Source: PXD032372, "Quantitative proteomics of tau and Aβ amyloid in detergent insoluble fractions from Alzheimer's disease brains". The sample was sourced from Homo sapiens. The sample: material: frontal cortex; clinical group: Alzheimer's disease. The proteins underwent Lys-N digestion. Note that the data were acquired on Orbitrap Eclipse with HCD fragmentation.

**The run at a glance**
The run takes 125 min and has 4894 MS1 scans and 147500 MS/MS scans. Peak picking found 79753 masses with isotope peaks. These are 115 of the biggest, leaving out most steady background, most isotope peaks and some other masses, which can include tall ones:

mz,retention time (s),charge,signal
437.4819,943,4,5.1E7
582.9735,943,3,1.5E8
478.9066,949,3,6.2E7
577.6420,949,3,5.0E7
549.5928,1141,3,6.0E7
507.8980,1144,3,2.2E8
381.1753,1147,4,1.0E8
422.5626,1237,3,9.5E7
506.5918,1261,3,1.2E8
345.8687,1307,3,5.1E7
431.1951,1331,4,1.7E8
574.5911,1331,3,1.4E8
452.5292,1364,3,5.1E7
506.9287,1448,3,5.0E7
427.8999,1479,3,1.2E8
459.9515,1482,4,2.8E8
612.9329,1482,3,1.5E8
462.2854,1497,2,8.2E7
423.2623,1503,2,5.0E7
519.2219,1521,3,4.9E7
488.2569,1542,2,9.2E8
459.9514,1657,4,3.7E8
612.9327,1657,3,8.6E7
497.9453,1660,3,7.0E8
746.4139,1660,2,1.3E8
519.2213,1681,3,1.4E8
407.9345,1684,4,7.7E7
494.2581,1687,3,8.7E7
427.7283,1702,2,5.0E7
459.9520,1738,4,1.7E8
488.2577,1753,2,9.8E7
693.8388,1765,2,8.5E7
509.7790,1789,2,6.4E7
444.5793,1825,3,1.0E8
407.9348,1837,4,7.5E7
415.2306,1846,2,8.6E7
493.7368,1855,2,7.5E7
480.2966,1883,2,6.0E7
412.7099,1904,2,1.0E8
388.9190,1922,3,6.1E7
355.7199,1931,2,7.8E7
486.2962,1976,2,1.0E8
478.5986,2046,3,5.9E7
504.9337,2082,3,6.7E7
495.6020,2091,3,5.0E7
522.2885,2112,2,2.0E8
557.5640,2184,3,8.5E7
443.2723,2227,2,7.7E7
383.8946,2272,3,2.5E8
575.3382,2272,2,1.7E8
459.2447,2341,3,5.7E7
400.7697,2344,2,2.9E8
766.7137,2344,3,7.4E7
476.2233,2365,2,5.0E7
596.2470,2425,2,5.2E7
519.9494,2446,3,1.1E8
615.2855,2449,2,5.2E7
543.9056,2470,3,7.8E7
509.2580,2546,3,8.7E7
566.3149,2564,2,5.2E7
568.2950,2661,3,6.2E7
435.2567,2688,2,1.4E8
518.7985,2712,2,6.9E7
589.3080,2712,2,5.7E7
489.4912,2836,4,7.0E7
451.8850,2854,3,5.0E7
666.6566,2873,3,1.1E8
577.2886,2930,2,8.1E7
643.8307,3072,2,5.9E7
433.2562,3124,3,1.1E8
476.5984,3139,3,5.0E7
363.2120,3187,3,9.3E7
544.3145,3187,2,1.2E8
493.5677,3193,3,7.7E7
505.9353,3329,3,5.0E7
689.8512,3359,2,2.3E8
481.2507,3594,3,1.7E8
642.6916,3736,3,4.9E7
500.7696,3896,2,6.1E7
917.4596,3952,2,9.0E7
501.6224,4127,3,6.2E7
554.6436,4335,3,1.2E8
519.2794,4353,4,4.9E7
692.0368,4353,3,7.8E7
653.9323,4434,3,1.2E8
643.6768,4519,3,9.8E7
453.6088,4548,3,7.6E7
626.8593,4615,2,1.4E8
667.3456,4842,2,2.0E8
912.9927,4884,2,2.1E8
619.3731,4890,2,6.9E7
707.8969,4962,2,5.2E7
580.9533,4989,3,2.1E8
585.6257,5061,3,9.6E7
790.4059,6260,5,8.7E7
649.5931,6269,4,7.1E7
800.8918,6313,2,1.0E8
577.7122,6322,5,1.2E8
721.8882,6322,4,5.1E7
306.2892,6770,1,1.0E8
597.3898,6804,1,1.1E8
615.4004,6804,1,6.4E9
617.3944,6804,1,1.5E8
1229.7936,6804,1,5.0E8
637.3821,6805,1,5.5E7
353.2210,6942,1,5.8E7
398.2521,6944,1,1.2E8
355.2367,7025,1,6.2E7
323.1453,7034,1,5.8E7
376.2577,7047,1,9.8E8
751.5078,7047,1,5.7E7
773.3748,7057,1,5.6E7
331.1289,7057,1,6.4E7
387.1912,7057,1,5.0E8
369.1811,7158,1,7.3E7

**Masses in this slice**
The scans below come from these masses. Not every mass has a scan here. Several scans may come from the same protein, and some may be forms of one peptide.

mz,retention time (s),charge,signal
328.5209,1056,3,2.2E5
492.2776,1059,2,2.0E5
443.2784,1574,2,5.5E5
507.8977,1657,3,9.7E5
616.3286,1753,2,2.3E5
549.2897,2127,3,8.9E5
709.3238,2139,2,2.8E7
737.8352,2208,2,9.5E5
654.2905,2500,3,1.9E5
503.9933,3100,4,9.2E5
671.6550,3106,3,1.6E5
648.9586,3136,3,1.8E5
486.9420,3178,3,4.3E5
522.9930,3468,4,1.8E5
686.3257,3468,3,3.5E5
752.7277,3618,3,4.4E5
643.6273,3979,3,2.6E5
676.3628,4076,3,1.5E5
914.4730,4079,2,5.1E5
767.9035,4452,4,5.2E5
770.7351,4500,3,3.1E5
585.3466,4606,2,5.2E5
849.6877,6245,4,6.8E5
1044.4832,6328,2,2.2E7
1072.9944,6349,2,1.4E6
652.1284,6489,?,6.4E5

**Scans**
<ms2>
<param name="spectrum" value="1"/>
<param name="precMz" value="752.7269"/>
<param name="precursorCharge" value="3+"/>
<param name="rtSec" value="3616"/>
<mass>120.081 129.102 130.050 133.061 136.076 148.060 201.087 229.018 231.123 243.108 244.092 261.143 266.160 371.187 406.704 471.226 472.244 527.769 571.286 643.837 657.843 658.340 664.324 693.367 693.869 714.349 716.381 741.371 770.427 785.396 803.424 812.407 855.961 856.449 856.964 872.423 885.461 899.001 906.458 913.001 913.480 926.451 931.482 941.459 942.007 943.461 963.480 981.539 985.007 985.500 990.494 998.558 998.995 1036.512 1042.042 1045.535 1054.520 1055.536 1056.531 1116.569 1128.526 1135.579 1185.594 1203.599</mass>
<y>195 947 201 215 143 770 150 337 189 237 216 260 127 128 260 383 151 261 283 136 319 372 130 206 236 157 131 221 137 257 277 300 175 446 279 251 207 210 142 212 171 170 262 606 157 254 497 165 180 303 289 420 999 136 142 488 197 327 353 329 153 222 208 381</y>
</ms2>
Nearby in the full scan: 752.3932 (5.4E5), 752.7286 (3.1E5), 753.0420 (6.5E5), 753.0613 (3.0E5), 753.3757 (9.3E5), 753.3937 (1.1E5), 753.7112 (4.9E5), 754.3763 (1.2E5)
Candidates, best first:
1. KLSLAQEDLISN(deam)RNQIGNQN, 0.40
2. KLSLAQEDLISNRNQIGNQN picked at isotope +1, 0.30
3. KLSLAQEDLISNRN(deam)QIGNQN, 0.15
Source protein: Early endosome antigen 1 (EEA1, Q15075)
Peak assignments under the best match: 133.06 (y(1)), 243.11 (y(2)-18), 244.09 (y(2)-17), 472.24 (y(8)^2), 770.43 (b(7)), 856.45 (b(15)^2), 872.42 (y(15)^2), 885.46 (b(8)), 913.00 (b(16)^2), 926.45 (y(8)-17), 943.46 (y(8)), 981.54 (b(9)-17), 998.56 (b(9)), 999.00 (y(18)-18^2), 1055.54 (y(19)-18^2)

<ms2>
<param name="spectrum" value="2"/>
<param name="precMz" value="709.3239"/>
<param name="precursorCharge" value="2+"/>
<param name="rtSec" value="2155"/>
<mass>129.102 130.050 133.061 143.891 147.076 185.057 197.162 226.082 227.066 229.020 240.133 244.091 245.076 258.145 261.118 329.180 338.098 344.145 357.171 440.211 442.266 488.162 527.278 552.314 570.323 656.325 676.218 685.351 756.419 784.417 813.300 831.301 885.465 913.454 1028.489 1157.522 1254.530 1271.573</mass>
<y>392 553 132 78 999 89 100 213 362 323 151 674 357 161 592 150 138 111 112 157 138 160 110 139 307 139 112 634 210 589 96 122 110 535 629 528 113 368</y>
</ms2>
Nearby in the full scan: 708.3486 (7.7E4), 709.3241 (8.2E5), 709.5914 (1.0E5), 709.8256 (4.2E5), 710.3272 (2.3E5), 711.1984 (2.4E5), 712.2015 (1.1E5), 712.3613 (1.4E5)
Candidates, best first:
1. KEALQDVEDENQ, 0.99
Source protein: 14-3-3 protein epsilon (YWHAE, P62258)
Peak assignments: 130.05 (y(1)-17), 147.08 (y(1)), 227.07 (int(ED-18)), 240.13 (b(2)-18), 244.09 (y(2)-17), 245.08 (int(ED)), 258.15 (b(2)), 261.12 (y(2)), 329.18 (b(3)), 344.15 (int(DVE)), 442.27 (b(4)), 488.16 (y(4)-17), 552.31 (b(5)-18), 570.32 (b(5)), 685.35 (b(6)), 756.42 (a(7)), 784.42 (b(7)), 831.30 (y(7)-17), 885.47 (a(8)), 913.45 (b(8)), 1028.49 (b(9)), 1157.52 (b(10)), 1271.57 (b(11))

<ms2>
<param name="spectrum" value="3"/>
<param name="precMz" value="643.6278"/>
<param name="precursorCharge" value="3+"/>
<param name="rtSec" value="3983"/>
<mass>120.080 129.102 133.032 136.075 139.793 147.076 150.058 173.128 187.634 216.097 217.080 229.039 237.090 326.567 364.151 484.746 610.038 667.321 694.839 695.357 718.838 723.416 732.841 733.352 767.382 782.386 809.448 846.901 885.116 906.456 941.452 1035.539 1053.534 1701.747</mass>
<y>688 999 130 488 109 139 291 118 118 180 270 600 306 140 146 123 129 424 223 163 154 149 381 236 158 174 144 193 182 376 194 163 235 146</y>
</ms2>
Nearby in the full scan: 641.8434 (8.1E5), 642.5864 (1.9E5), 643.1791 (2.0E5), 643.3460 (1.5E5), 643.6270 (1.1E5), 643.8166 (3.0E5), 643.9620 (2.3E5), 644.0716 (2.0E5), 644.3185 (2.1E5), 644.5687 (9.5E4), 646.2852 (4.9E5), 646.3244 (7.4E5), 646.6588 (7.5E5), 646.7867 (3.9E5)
Candidates, best first:
1. KLAEQAERYDEMVESM, 0.90
Source protein: 14-3-3 protein epsilon (YWHAE, P62258)
Peak assignments: 136.08 (imm Y), 150.06 (y(1)), 237.09 (y(2)), 667.32 (b(11)^2), 732.84 (b(12)^2), 846.90 (b(14)^2)

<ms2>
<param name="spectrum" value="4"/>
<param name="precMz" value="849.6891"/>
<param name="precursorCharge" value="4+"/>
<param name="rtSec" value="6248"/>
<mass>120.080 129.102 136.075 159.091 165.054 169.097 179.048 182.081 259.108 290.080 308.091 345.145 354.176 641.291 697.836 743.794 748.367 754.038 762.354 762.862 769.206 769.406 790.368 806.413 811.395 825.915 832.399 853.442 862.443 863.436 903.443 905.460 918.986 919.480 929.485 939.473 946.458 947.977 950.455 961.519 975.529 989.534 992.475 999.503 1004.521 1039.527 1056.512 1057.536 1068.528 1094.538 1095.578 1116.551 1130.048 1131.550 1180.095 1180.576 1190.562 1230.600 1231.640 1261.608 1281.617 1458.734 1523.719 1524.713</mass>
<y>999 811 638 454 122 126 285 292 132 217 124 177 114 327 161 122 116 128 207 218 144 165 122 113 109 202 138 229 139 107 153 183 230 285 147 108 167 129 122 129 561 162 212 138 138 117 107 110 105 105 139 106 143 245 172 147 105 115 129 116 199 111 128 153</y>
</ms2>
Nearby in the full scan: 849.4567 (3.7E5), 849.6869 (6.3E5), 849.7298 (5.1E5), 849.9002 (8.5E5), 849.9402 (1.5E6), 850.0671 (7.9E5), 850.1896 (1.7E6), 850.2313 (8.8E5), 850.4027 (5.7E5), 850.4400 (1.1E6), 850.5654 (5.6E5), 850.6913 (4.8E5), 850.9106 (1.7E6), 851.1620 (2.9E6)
Candidates, best first:
1. KLIC(cam)C(cam)DILDVLDKHLIPAANTGESKVFYY, 0.90
Source protein: 14-3-3 protein epsilon (YWHAE, P62258)
Peak assignments: 120.08 (imm F), 136.08 (imm Y), 182.08 (y(1)), 345.15 (y(2)), 354.18 (int(PAAN)), 790.37 (b(6)), 806.41 (y(6)), 853.44 (b(14)-18^2), 862.44 (b(14)^2), 903.44 (b(7)), 905.46 (y(16)^2), 918.99 (b(15)^2), 919.48 (b(15)^2+i), 975.53 (b(16)^2), 992.48 (y(8)), 999.50 (b(8)-17), 1131.55 (b(9)), 1230.60 (b(10)), 1458.73 (b(12))

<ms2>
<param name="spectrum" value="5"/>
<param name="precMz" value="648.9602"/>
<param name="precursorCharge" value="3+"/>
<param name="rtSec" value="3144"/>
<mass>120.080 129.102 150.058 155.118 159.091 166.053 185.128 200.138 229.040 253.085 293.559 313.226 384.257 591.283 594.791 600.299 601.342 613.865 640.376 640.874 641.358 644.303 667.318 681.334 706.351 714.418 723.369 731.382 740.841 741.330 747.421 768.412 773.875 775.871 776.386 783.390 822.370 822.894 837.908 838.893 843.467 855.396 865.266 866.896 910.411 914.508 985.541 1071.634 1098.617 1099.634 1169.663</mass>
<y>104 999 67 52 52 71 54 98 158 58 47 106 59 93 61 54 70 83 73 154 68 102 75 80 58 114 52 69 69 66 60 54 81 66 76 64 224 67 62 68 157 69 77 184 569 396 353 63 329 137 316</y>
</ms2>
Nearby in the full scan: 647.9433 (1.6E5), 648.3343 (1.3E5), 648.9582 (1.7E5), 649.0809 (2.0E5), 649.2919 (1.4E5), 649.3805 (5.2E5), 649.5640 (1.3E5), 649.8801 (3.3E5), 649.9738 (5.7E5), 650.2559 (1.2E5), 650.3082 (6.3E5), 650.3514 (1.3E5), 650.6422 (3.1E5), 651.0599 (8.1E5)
Relative to scan 3, this peptide measures about 16.00 Da heavier. Shared peaks include that scan's b(11)^2 and y(1). Moved by the same mass, divided by the ion's charge: scan 3's b(12)^2 to 740.84.
Candidates, best first:
1. KLAEQAERYDEM(ox)VESM, 0.75
2. KLAEQAERYDEMVESM(ox), 0.15
The peaks do not settle the modification site.
Source protein: 14-3-3 protein epsilon (YWHAE, P62258)
Peak assignments under the best match: 150.06 (y(1)), 313.23 (b(3)), 641.36 (b(6)), 667.32 (b(11)^2), 740.84 (b(12)^2)
Probable second peptide in the scan: KALAAELNQLRA, 2+, precursor 649.38. Ions: 200.14 (b(2)), 601.34 (y(5)), 843.47 (y(7)), 914.51 (y(8)), 985.54 (y(9)), 1169.66 (y(11))

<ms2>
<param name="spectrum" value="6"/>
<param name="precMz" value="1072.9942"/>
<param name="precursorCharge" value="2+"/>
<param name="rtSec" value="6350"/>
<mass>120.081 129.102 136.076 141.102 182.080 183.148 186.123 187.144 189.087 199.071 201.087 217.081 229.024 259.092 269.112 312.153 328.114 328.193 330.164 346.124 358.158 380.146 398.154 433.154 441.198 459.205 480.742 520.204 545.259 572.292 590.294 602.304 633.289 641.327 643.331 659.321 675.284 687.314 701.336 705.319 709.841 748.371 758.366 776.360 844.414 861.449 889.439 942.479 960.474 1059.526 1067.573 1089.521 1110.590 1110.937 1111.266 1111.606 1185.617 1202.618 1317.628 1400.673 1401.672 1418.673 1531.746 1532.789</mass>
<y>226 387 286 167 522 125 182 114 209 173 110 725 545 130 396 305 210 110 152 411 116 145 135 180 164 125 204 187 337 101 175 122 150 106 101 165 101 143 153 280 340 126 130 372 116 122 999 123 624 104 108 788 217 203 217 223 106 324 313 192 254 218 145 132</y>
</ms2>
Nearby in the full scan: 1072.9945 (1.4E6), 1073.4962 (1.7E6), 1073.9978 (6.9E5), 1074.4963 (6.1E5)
Candidates, best first:
1. (cam)-KAAFDDAIAELDTLSEESY, 0.35
2. K(cam)AAFDDAIAELDTLSEESY, 0.30
3. KAAFD(cam)DAIAELDTLSEESY, 0.15
The peaks do not settle the modification site.
Source protein: 14-3-3 protein epsilon (YWHAE, P62258), if the peptide is right
Peak assignments under the best match: 120.08 (imm F), 136.08 (imm Y), 182.08 (y(1)), 186.12 (b(1)), 189.09 (int(DT-28)), 199.07 (int(DT-18)), 201.09 (int(AE)), 217.08 (int(DT)), 259.09 (int(EE)), 269.11 (y(2)), 312.15 (int(LDT-18)), 328.11 (int(SEE-18)), 328.19 (b(3)), 330.16 (int(LDT)), 346.12 (int(SEE)), 358.16 (int(ELD)), 380.15 (y(3)-18), 398.15 (y(3)), 433.15 (int(SEES)), 459.21 (int(ELDT)), 480.74 (b(9)^2), 545.26 (b(10)^2), 590.29 (b(5)), 659.32 (b(12)^2), 687.31 (b(6)-18), 701.34 (b(13)-17^2), 705.32 (b(6)), 709.84 (b(13)^2), 776.36 (b(7)), 861.45 (a(8)), 889.44 (b(8)), 960.47 (b(9)), 1089.52 (b(10)), 1317.63 (b(12)), 1400.67 (b(13)-18), 1401.67 (b(13)-18+i), 1418.67 (b(13)), 1531.75 (b(14))

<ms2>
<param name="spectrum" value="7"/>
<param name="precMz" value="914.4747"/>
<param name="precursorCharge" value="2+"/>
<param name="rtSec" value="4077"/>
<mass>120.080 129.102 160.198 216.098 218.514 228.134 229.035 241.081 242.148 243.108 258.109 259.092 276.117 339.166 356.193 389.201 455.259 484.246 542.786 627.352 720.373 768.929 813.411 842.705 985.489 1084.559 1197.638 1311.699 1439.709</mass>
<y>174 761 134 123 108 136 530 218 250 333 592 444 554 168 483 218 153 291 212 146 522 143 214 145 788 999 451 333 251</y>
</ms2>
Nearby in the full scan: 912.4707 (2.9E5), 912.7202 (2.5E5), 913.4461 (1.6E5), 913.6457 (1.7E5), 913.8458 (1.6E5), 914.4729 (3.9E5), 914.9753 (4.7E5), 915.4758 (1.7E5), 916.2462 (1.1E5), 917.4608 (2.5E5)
Candidates, best first:
1. KIQAGEGETAVLNQLQE, 0.99
Source protein: Early endosome antigen 1 (EEA1, Q15075)
Peak assignments: 228.13 (int(LN)), 242.15 (int(IQ)), 243.11 (int(NQ)), 258.11 (y(2)-18), 259.09 (y(2)-17), 276.12 (y(2)), 356.19 (int(LNQ)), 389.20 (y(3)), 455.26 (int(VLNQ)), 484.25 (b(10)-18^2), 542.79 (b(11)^2), 627.35 (b(6)), 720.37 (b(14)^2), 813.41 (b(8)), 985.49 (b(10)), 1084.56 (b(11)), 1197.64 (b(12)), 1311.70 (b(13))

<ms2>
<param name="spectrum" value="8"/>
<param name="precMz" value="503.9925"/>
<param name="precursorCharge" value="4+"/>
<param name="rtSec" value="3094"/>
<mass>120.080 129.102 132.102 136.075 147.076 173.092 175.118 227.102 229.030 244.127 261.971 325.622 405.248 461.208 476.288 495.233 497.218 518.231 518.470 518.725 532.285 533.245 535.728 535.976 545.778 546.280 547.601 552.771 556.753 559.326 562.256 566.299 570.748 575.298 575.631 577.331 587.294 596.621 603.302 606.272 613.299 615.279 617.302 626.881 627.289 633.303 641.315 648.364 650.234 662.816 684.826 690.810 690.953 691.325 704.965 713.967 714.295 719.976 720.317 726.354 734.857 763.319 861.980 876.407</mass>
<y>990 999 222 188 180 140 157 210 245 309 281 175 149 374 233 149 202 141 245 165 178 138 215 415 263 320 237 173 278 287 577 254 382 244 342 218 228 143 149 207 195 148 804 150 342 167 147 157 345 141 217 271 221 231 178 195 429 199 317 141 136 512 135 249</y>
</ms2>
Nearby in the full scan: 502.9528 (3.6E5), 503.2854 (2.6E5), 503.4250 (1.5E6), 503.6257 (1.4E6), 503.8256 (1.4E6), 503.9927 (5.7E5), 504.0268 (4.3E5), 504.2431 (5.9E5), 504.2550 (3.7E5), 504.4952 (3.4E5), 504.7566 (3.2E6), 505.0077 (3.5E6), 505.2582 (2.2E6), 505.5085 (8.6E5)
Candidates, best first:
1. KGDYHRYLAEFATGNDR, 0.90
Source protein: 14-3-3 protein epsilon (YWHAE, P62258)
Peak assignments: 120.08 (imm F), 136.08 (imm Y), 175.12 (y(1)), 461.21 (y(4)), 562.26 (y(5)), 615.28 (y(6)-18), 617.30 (b(10)^2), 726.35 (b(12)^2)

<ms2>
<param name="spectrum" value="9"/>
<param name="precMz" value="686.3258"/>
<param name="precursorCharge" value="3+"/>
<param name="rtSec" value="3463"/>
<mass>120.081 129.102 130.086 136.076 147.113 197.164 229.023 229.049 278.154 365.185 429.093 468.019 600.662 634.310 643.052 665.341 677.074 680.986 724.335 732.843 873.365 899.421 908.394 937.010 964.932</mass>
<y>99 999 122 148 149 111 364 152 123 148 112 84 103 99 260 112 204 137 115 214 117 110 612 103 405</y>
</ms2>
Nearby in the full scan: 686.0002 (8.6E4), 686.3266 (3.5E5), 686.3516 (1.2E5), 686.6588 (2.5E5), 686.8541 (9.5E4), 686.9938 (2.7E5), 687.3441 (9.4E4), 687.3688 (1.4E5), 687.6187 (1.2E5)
Compared with scan 3, this peptide measures about 128.09 Da heavier. The peaks in common include scan 3's b(12)^2. Moved by the same mass: that scan's y(1) to 278.15 (y(2) here), y(2) to 365.19 (y(3) here).
Candidates, best first:
1. KLAEQAERYDEMVESMK, 0.90
Source protein: 14-3-3 protein epsilon (YWHAE, P62258)
Peak assignments: 129.10 (y(1)-18), 130.09 (y(1)-17), 136.08 (imm Y), 147.11 (y(1)), 278.15 (y(2)), 365.19 (y(3)), 724.34 (y(6)), 732.84 (b(12)^2), 908.39 (y(15)^2), 964.93 (y(16)^2)

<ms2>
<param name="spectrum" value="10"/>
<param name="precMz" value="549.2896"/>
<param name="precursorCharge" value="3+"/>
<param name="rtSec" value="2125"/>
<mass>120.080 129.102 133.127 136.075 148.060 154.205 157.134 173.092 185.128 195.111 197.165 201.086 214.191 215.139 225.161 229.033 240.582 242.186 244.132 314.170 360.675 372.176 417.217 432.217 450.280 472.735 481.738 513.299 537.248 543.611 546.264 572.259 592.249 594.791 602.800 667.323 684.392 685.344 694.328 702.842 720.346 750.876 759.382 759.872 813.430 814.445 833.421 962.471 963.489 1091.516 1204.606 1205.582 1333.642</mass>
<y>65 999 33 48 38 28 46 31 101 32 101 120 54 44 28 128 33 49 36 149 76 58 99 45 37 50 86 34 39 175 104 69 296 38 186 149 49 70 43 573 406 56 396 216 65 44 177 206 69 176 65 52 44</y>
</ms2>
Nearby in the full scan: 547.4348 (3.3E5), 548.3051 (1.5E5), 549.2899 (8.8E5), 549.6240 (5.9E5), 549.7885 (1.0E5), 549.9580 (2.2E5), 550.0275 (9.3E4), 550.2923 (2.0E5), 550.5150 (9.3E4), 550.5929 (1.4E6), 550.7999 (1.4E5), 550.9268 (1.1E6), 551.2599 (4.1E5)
Candidates, best first:
1. KLAEIEEIKC(cam)RQE, 0.99
Source protein: Early endosome antigen 1 (EEA1, Q15075)
Peak assignments: 148.06 (y(1)), 157.13 (int(LA-28)), 173.09 (int(AE-28)), 185.13 (int(LA)), 201.09 (int(AE)), 214.19 (a(2)), 225.16 (b(2)-17), 242.19 (b(2)), 314.17 (int(LAE)), 360.68 (y(5)^2), 372.18 (int(EIE)), 417.22 (y(6)^2), 432.22 (y(3)), 472.74 (y(7)-18^2), 481.74 (y(7)^2), 537.25 (y(8)-18^2), 543.61 (parent-17^3), 546.26 (y(8)^2), 592.25 (y(4)), 602.80 (y(9)^2), 667.32 (y(10)^2), 684.39 (b(6)), 694.33 (y(11)-17^2), 702.84 (y(11)^2), 720.35 (y(5)), 750.88 (y(12)-17^2), 759.38 (y(12)^2), 813.43 (b(7)), 833.42 (y(6)), 962.47 (y(7)), 1091.52 (y(8)), 1204.61 (y(9)), 1333.64 (y(10))

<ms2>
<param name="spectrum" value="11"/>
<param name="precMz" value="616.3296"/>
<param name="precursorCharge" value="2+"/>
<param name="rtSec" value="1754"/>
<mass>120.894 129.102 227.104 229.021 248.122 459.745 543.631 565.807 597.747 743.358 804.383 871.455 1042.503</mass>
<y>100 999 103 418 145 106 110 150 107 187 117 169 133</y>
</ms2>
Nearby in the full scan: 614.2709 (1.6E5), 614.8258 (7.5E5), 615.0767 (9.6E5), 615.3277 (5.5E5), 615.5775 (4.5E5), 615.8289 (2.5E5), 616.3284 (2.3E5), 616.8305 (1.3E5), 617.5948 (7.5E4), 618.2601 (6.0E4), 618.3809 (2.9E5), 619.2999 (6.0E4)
Candidates, best first:
1. KGEGEIEKLQT, 0.90
Source protein: Early endosome antigen 1 (EEA1, Q15075)
Peak assignments: 248.12 (y(2)), 743.36 (b(7)), 871.46 (b(8))

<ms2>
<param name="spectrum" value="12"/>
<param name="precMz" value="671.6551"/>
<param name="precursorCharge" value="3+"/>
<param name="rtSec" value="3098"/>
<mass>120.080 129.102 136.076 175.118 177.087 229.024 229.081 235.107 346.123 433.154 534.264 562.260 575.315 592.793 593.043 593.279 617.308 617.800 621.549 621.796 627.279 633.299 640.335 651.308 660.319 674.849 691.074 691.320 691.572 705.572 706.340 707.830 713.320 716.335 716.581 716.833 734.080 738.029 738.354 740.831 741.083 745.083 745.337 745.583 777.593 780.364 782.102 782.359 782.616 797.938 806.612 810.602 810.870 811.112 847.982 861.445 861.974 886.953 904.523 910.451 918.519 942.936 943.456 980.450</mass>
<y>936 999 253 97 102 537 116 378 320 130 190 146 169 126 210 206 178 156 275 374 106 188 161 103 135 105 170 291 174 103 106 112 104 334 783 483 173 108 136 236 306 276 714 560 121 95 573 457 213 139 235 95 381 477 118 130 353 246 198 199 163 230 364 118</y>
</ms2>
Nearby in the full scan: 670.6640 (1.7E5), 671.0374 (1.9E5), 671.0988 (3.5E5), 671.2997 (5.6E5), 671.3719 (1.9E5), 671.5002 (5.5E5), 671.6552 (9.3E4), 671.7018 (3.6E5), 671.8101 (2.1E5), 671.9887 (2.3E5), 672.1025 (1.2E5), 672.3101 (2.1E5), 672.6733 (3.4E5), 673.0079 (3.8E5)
The same neutral mass as scan 8, at another charge and at about the same time. Shared peaks include scan 8's b(10)^2, y(1) and y(5).
Candidates, best first:
1. KGDYHRYLAEFATGNDR, 0.90
Source protein: 14-3-3 protein epsilon (YWHAE, P62258)
Peak assignments: 120.08 (imm F), 136.08 (imm Y), 175.12 (y(1)), 562.26 (y(5)), 617.31 (b(10)^2), 633.30 (y(6)), 780.36 (y(7)), 942.94 (y(16)^2), 980.45 (y(9))

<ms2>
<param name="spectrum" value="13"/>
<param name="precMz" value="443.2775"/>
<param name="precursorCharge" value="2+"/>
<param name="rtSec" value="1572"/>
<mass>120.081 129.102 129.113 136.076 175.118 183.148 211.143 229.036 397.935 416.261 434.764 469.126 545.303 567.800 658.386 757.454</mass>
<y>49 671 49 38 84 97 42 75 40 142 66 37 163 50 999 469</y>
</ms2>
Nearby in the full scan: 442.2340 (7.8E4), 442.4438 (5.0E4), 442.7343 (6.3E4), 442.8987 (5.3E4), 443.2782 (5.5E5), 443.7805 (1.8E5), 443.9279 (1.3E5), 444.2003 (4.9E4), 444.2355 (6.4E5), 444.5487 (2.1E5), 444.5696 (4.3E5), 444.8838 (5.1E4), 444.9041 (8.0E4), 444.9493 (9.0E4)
Candidates, best first:
1. KVLELQR, 0.99
Source protein: Early endosome antigen 1 (EEA1, Q15075)
Peak assignments: 129.11 (imm R), 175.12 (y(1)), 211.14 (b(2)-17), 416.26 (y(3)), 434.76 (parent-17^2), 545.30 (y(4)), 658.39 (y(5)), 757.45 (y(6))

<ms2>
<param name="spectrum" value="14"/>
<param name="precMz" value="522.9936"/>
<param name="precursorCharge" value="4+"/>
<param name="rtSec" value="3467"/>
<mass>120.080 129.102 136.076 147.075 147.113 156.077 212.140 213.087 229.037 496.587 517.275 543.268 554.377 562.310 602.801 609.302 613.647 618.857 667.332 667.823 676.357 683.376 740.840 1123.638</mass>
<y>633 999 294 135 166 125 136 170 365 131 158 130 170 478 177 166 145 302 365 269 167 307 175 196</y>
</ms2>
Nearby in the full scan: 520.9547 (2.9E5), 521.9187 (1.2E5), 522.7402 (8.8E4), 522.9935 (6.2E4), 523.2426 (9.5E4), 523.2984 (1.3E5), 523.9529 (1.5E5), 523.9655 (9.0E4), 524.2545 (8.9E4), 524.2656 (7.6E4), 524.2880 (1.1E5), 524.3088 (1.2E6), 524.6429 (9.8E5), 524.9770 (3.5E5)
Candidates, best first:
1. KLAEQAERYDEM(ox)VESM(ox)K, 0.90
Source protein: 14-3-3 protein epsilon (YWHAE, P62258)
Peak assignments: 129.10 (y(1)-18), 136.08 (imm Y), 147.11 (y(1)), 602.80 (b(10)^2), 609.30 (y(5)), 667.33 (b(11)^2), 740.84 (b(12)^2)

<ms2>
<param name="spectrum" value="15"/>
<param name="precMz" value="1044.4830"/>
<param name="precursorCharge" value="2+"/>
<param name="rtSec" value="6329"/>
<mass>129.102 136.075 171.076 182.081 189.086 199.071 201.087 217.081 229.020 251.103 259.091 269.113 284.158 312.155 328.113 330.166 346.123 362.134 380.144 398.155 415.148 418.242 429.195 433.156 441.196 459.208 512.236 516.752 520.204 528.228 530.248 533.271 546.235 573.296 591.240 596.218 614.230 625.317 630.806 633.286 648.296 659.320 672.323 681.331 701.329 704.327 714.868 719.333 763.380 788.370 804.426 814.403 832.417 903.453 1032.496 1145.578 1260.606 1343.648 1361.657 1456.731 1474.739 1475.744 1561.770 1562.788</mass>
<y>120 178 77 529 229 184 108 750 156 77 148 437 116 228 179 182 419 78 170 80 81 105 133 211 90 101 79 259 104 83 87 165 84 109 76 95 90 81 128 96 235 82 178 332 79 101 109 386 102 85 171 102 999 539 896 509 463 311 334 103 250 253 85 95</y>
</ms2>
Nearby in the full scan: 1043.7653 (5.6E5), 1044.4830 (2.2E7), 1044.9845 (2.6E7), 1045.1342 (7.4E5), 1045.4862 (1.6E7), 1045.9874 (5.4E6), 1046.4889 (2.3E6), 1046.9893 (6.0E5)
Candidates, best first:
1. KAAFDDAIAELDTLSEESY, 0.99
Source protein: 14-3-3 protein epsilon (YWHAE, P62258)
Peak assignments: 136.08 (imm Y), 182.08 (y(1)), 189.09 (int(DT-28)), 199.07 (int(DT-18)), 201.09 (int(AE)), 217.08 (int(DT)), 251.10 (y(2)-18), 259.09 (int(EE)), 269.11 (y(2)), 312.16 (int(LDT-18)), 328.11 (int(SEE-18)), 330.17 (int(LDT)), 346.12 (int(SEE)), 380.14 (y(3)-18), 398.16 (y(3)), 418.24 (b(4)), 429.20 (int(AELD)), 433.16 (int(SEES)), 459.21 (int(ELDT)), 516.75 (b(10)^2), 533.27 (b(5)), 573.30 (b(11)^2), 596.22 (y(5)-18), 614.23 (y(5)), 630.81 (b(12)^2), 648.30 (b(6)), 672.32 (b(13)-18^2), 681.33 (b(13)^2), 701.33 (b(7)-18), 719.33 (b(7)), 804.43 (a(8)), 814.40 (b(8)-18), 832.42 (b(8)), 903.45 (b(9)), 1032.50 (b(10)), 1145.58 (b(11)), 1260.61 (b(12)), 1343.65 (b(13)-18), 1361.66 (b(13)), 1456.73 (b(14)-18), 1474.74 (b(14)), 1475.74 (b(14)+i), 1561.77 (b(15))

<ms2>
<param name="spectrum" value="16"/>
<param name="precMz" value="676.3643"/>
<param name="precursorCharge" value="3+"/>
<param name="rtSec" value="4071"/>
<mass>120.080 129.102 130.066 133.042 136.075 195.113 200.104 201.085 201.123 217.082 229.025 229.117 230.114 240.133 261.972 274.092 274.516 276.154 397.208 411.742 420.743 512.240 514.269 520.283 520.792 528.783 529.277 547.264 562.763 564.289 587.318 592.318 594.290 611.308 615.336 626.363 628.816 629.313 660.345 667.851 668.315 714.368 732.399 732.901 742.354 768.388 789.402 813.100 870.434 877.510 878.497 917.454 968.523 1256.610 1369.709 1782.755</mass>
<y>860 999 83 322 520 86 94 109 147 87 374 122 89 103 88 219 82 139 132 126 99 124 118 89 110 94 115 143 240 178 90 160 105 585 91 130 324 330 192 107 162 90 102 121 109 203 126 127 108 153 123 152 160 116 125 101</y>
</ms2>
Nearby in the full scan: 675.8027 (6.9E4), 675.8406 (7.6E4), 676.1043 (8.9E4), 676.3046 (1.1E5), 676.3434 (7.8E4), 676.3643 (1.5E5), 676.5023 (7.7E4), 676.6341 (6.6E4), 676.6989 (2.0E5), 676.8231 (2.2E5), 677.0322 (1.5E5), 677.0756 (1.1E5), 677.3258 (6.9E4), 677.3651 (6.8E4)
Candidates, best first:
1. KLQQQLTQAAQELAAEKE, 0.90
Source protein: Early endosome antigen 1 (EEA1, Q15075)
Peak assignments: 130.07 (y(2)-17^2), 276.15 (y(2)), 411.74 (b(7)-18^2), 420.74 (b(7)^2), 547.26 (y(5)), 594.29 (y(11)^2), 626.36 (b(5)), 660.35 (y(6)), 732.40 (b(13)-17^2), 732.90 (b(13)-17^2+i), 789.40 (y(7)), 917.45 (y(8))

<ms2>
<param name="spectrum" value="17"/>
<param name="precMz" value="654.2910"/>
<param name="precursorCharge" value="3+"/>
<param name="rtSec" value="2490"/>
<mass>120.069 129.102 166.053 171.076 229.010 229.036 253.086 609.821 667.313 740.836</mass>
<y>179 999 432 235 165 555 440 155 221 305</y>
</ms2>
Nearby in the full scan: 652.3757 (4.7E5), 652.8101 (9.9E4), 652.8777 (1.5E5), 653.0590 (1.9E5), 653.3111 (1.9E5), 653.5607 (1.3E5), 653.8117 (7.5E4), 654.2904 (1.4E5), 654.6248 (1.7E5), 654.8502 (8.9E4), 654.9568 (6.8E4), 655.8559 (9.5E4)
Candidates, best first:
1. KLAEQAERYDEM(ox)VESM(ox), 0.90
Source protein: 14-3-3 protein epsilon (YWHAE, P62258)
Peak assignments: 166.05 (y(1)), 253.09 (y(2)), 667.31 (b(11)^2), 740.84 (b(12)^2)

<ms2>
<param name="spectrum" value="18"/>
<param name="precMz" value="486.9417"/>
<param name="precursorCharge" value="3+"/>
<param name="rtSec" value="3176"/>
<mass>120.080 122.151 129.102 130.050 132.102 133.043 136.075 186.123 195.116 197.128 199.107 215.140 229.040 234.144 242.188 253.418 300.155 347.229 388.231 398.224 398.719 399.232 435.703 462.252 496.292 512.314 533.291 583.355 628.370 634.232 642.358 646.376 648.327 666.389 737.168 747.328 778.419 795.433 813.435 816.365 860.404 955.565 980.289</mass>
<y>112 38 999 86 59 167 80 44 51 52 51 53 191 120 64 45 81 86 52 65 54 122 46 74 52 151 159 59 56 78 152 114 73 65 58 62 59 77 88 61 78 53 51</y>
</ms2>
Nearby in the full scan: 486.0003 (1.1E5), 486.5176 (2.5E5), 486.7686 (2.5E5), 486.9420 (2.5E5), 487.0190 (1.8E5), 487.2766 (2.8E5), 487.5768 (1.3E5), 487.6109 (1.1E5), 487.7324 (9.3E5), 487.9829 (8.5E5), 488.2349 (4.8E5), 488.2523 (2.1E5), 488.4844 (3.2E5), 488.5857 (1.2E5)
Candidates, best first:
1. KAAQLATEIADIKS, 0.99
Source protein: Early endosome antigen 1 (EEA1, Q15075)
Peak assignments: 234.14 (y(2)), 300.16 (int(IAD)), 347.23 (y(3)), 398.22 (b(8)-18^2), 398.72 (b(8)-17^2), 399.23 (b(4)), 462.25 (y(4)), 512.31 (b(5)), 533.29 (y(5)), 583.36 (b(6)), 628.37 (y(6)-18), 646.38 (y(6)), 666.39 (b(7)-18), 795.43 (b(8)-18), 813.44 (b(8))

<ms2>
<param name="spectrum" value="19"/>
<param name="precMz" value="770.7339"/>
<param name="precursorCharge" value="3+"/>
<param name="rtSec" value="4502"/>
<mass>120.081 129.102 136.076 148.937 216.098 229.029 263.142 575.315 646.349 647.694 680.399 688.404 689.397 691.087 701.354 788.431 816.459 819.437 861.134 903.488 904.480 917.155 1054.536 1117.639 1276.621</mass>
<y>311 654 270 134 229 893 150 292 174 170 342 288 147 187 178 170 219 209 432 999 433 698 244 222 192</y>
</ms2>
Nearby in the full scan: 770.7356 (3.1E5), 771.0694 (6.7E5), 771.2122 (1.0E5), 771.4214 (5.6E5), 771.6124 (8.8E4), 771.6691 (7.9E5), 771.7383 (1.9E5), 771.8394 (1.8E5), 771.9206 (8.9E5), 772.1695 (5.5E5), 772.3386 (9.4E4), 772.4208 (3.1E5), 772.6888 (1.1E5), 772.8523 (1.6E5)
Candidates, best first:
1. KLQSQYASSEATISQLRSELA, 0.90
Source protein: Early endosome antigen 1 (EEA1, Q15075)
Peak assignments: 136.08 (imm Y), 575.32 (y(5)), 688.40 (y(6)), 816.46 (y(7)), 819.44 (b(7)), 903.49 (y(8)), 1054.54 (b(19)^2), 1276.62 (b(12)-18)

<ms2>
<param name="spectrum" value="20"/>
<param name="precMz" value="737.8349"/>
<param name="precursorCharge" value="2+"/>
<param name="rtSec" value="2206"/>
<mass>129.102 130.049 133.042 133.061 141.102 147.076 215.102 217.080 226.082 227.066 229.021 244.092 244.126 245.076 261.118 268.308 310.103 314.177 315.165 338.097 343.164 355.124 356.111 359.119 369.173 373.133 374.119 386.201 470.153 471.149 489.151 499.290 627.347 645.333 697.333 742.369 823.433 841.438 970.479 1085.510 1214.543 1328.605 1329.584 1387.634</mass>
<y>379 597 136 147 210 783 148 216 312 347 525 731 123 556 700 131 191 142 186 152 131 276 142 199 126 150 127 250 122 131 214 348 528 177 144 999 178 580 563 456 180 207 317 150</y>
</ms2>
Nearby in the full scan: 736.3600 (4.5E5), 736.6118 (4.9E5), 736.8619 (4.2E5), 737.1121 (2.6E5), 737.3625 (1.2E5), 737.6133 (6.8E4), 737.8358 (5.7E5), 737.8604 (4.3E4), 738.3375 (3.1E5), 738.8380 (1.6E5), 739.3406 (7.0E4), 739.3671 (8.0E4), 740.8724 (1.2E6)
Against scan 2, this peptide measures about 57.02 Da heavier. The peaks in common include that scan's y(1) and y(2). Shifted by that mass: scan 2's b(2) to 315.17, b(3) to 386.20, b(4) to 499.29, b(5) to 627.35, b(6) to 742.37.
Candidates, best first:
1. KE(cam)ALQDVEDENQ, 0.65
2. (cam)-KEALQDVEDENQ, 0.05
The peaks do not settle the modification site.
Source protein: 14-3-3 protein epsilon (YWHAE, P62258), if the peptide is right
Peak assignments under the best match: 130.05 (y(1)-17), 147.08 (y(1)), 215.10 (int(DV)), 217.08 (int(ED-28)), 227.07 (int(ED-18)), 244.09 (y(2)-17), 245.08 (int(ED)), 261.12 (y(2)), 315.17 (b(2)), 356.11 (int(EDE-18)), 359.12 (int(DEN)), 369.17 (b(3)-17), 373.13 (y(3)-17), 374.12 (int(EDE)), 386.20 (b(3)), 499.29 (b(4)), 627.35 (b(5)), 742.37 (b(6)), 823.43 (b(7)-18), 841.44 (b(7)), 970.48 (b(8)), 1085.51 (b(9)), 1214.54 (b(10)), 1328.61 (b(11))

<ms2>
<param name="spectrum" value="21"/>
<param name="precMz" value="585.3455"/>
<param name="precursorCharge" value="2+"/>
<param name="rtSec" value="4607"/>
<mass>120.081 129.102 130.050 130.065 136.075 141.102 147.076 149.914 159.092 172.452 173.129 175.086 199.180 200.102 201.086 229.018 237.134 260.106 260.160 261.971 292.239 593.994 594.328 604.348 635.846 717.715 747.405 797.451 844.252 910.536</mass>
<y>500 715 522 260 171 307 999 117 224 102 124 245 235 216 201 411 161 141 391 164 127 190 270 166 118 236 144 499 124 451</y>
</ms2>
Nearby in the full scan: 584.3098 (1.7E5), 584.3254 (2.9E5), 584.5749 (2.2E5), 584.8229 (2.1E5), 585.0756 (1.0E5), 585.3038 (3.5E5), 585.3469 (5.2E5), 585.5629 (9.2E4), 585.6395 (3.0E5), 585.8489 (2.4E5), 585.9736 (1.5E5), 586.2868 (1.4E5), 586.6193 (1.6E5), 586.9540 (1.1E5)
Candidates, best first:
1. KIQNLEALLQ, 0.90
Source protein: Early endosome antigen 1 (EEA1, Q15075)
Peak assignments: 130.05 (y(1)-17), 147.08 (y(1)), 260.16 (y(2)), 797.45 (b(7)), 910.54 (b(8))

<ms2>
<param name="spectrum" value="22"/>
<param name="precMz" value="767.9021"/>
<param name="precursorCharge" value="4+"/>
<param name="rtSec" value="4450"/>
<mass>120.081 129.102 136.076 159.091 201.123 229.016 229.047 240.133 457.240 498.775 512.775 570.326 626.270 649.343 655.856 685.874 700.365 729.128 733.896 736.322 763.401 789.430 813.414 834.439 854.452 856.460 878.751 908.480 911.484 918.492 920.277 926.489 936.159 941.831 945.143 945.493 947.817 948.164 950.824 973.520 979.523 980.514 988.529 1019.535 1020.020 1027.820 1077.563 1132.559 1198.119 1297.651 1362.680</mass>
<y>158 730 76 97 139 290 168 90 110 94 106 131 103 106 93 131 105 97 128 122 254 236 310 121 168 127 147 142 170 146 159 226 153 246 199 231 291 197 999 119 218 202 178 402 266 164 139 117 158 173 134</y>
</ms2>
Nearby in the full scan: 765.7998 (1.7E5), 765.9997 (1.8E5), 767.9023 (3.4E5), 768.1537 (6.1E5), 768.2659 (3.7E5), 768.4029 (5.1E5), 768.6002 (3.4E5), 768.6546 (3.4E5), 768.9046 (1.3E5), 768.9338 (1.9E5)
Candidates, best first:
1. KEQALQDLQQQRQLNTDLELRATELS, 0.90
Source protein: Early endosome antigen 1 (EEA1, Q15075)
Peak assignments: 201.12 (y(2)-18), 240.13 (b(2)-18), 457.24 (b(4)), 570.33 (b(5)), 733.90 (b(12)^2), 763.40 (parent-18^4), 813.41 (b(7)), 854.45 (b(14)^2), 908.48 (b(8)-18), 911.48 (b(15)^2), 918.49 (y(8)), 926.49 (b(8)), 950.82 (b(24)^3), 988.53 (b(25)^3), 1019.54 (b(17)^2)

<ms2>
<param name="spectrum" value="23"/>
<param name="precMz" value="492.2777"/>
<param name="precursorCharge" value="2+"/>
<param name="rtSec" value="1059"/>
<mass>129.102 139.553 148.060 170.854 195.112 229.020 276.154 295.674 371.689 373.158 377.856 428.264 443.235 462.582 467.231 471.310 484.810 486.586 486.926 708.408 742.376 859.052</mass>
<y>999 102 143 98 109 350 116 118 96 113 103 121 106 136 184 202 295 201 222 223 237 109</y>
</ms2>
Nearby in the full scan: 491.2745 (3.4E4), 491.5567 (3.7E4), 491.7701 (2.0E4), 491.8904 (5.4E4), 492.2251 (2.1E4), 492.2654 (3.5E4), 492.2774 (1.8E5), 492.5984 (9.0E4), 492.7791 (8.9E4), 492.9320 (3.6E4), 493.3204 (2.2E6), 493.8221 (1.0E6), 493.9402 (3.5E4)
Candidates, best first:
1. KLHSEIKE, 0.90
Source protein: Early endosome antigen 1 (EEA1, Q15075)
Peak assignments: 148.06 (y(1)), 276.15 (y(2)), 371.69 (y(6)^2), 708.41 (b(6)), 742.38 (y(6))

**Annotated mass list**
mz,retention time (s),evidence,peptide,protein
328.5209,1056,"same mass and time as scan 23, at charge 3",KLHSEIKE,EEA1
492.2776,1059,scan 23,KLHSEIKE,EEA1
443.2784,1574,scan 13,KVLELQR,EEA1
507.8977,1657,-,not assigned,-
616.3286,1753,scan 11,KGEGEIEKLQT,EEA1
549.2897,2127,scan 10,KLAEIEEIKC(cam)RQE,EEA1
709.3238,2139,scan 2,KEALQDVEDENQ,YWHAE
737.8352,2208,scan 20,KE(cam)ALQDVEDENQ (uncertain),"YWHAE, if the peptide is right"
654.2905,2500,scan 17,KLAEQAERYDEM(ox)VESM(ox),YWHAE
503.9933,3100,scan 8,KGDYHRYLAEFATGNDR,YWHAE
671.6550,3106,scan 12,KGDYHRYLAEFATGNDR,YWHAE
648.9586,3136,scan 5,KLAEQAERYDEM(ox)VESM (site uncertain),YWHAE
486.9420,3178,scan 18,KAAQLATEIADIKS,EEA1
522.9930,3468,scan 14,KLAEQAERYDEM(ox)VESM(ox)K,YWHAE
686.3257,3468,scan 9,KLAEQAERYDEMVESMK,YWHAE
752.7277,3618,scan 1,KLSLAQEDLISN(deam)RNQIGNQN (modification uncertain),EEA1
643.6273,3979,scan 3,KLAEQAERYDEMVESM,YWHAE
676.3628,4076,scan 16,KLQQQLTQAAQELAAEKE,EEA1
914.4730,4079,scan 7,KIQAGEGETAVLNQLQE,EEA1
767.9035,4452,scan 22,KEQALQDLQQQRQLNTDLELRATELS,EEA1
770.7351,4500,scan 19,KLQSQYASSEATISQLRSELA,EEA1
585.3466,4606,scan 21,KIQNLEALLQ,EEA1
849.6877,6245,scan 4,KLIC(cam)C(cam)DILDVLDKHLIPAANTGESKVFYY,YWHAE
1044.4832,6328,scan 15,KAAFDDAIAELDTLSEESY,YWHAE
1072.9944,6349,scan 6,(cam)-KAAFDDAIAELDTLSEESY (only a guess),"YWHAE, if the peptide is right"
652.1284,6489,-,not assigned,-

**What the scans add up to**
- Scans 1, 7, 10, 11, 13, 16, 18, 19, 21, 22 and 23: 11 peptides of Early endosome antigen 1 (EEA1, Q15075). These scans cover residues 164-177, 257-277, 524-533, 552-568, 746-771, 995-1012, 1055-1074, 1125-1137, 1217-1224 and 1301-1318 of its 1411 residues.
- Scans 2, 3, 4, 5, 8, 9, 12, 14, 15 and 17: 6 peptides of 14-3-3 protein epsilon (YWHAE, P62258). These scans cover residues 12-28, 94-122, 125-141, 196-214 and 244-255 of its 255 residues. Scans 6 and 20 may belong here too.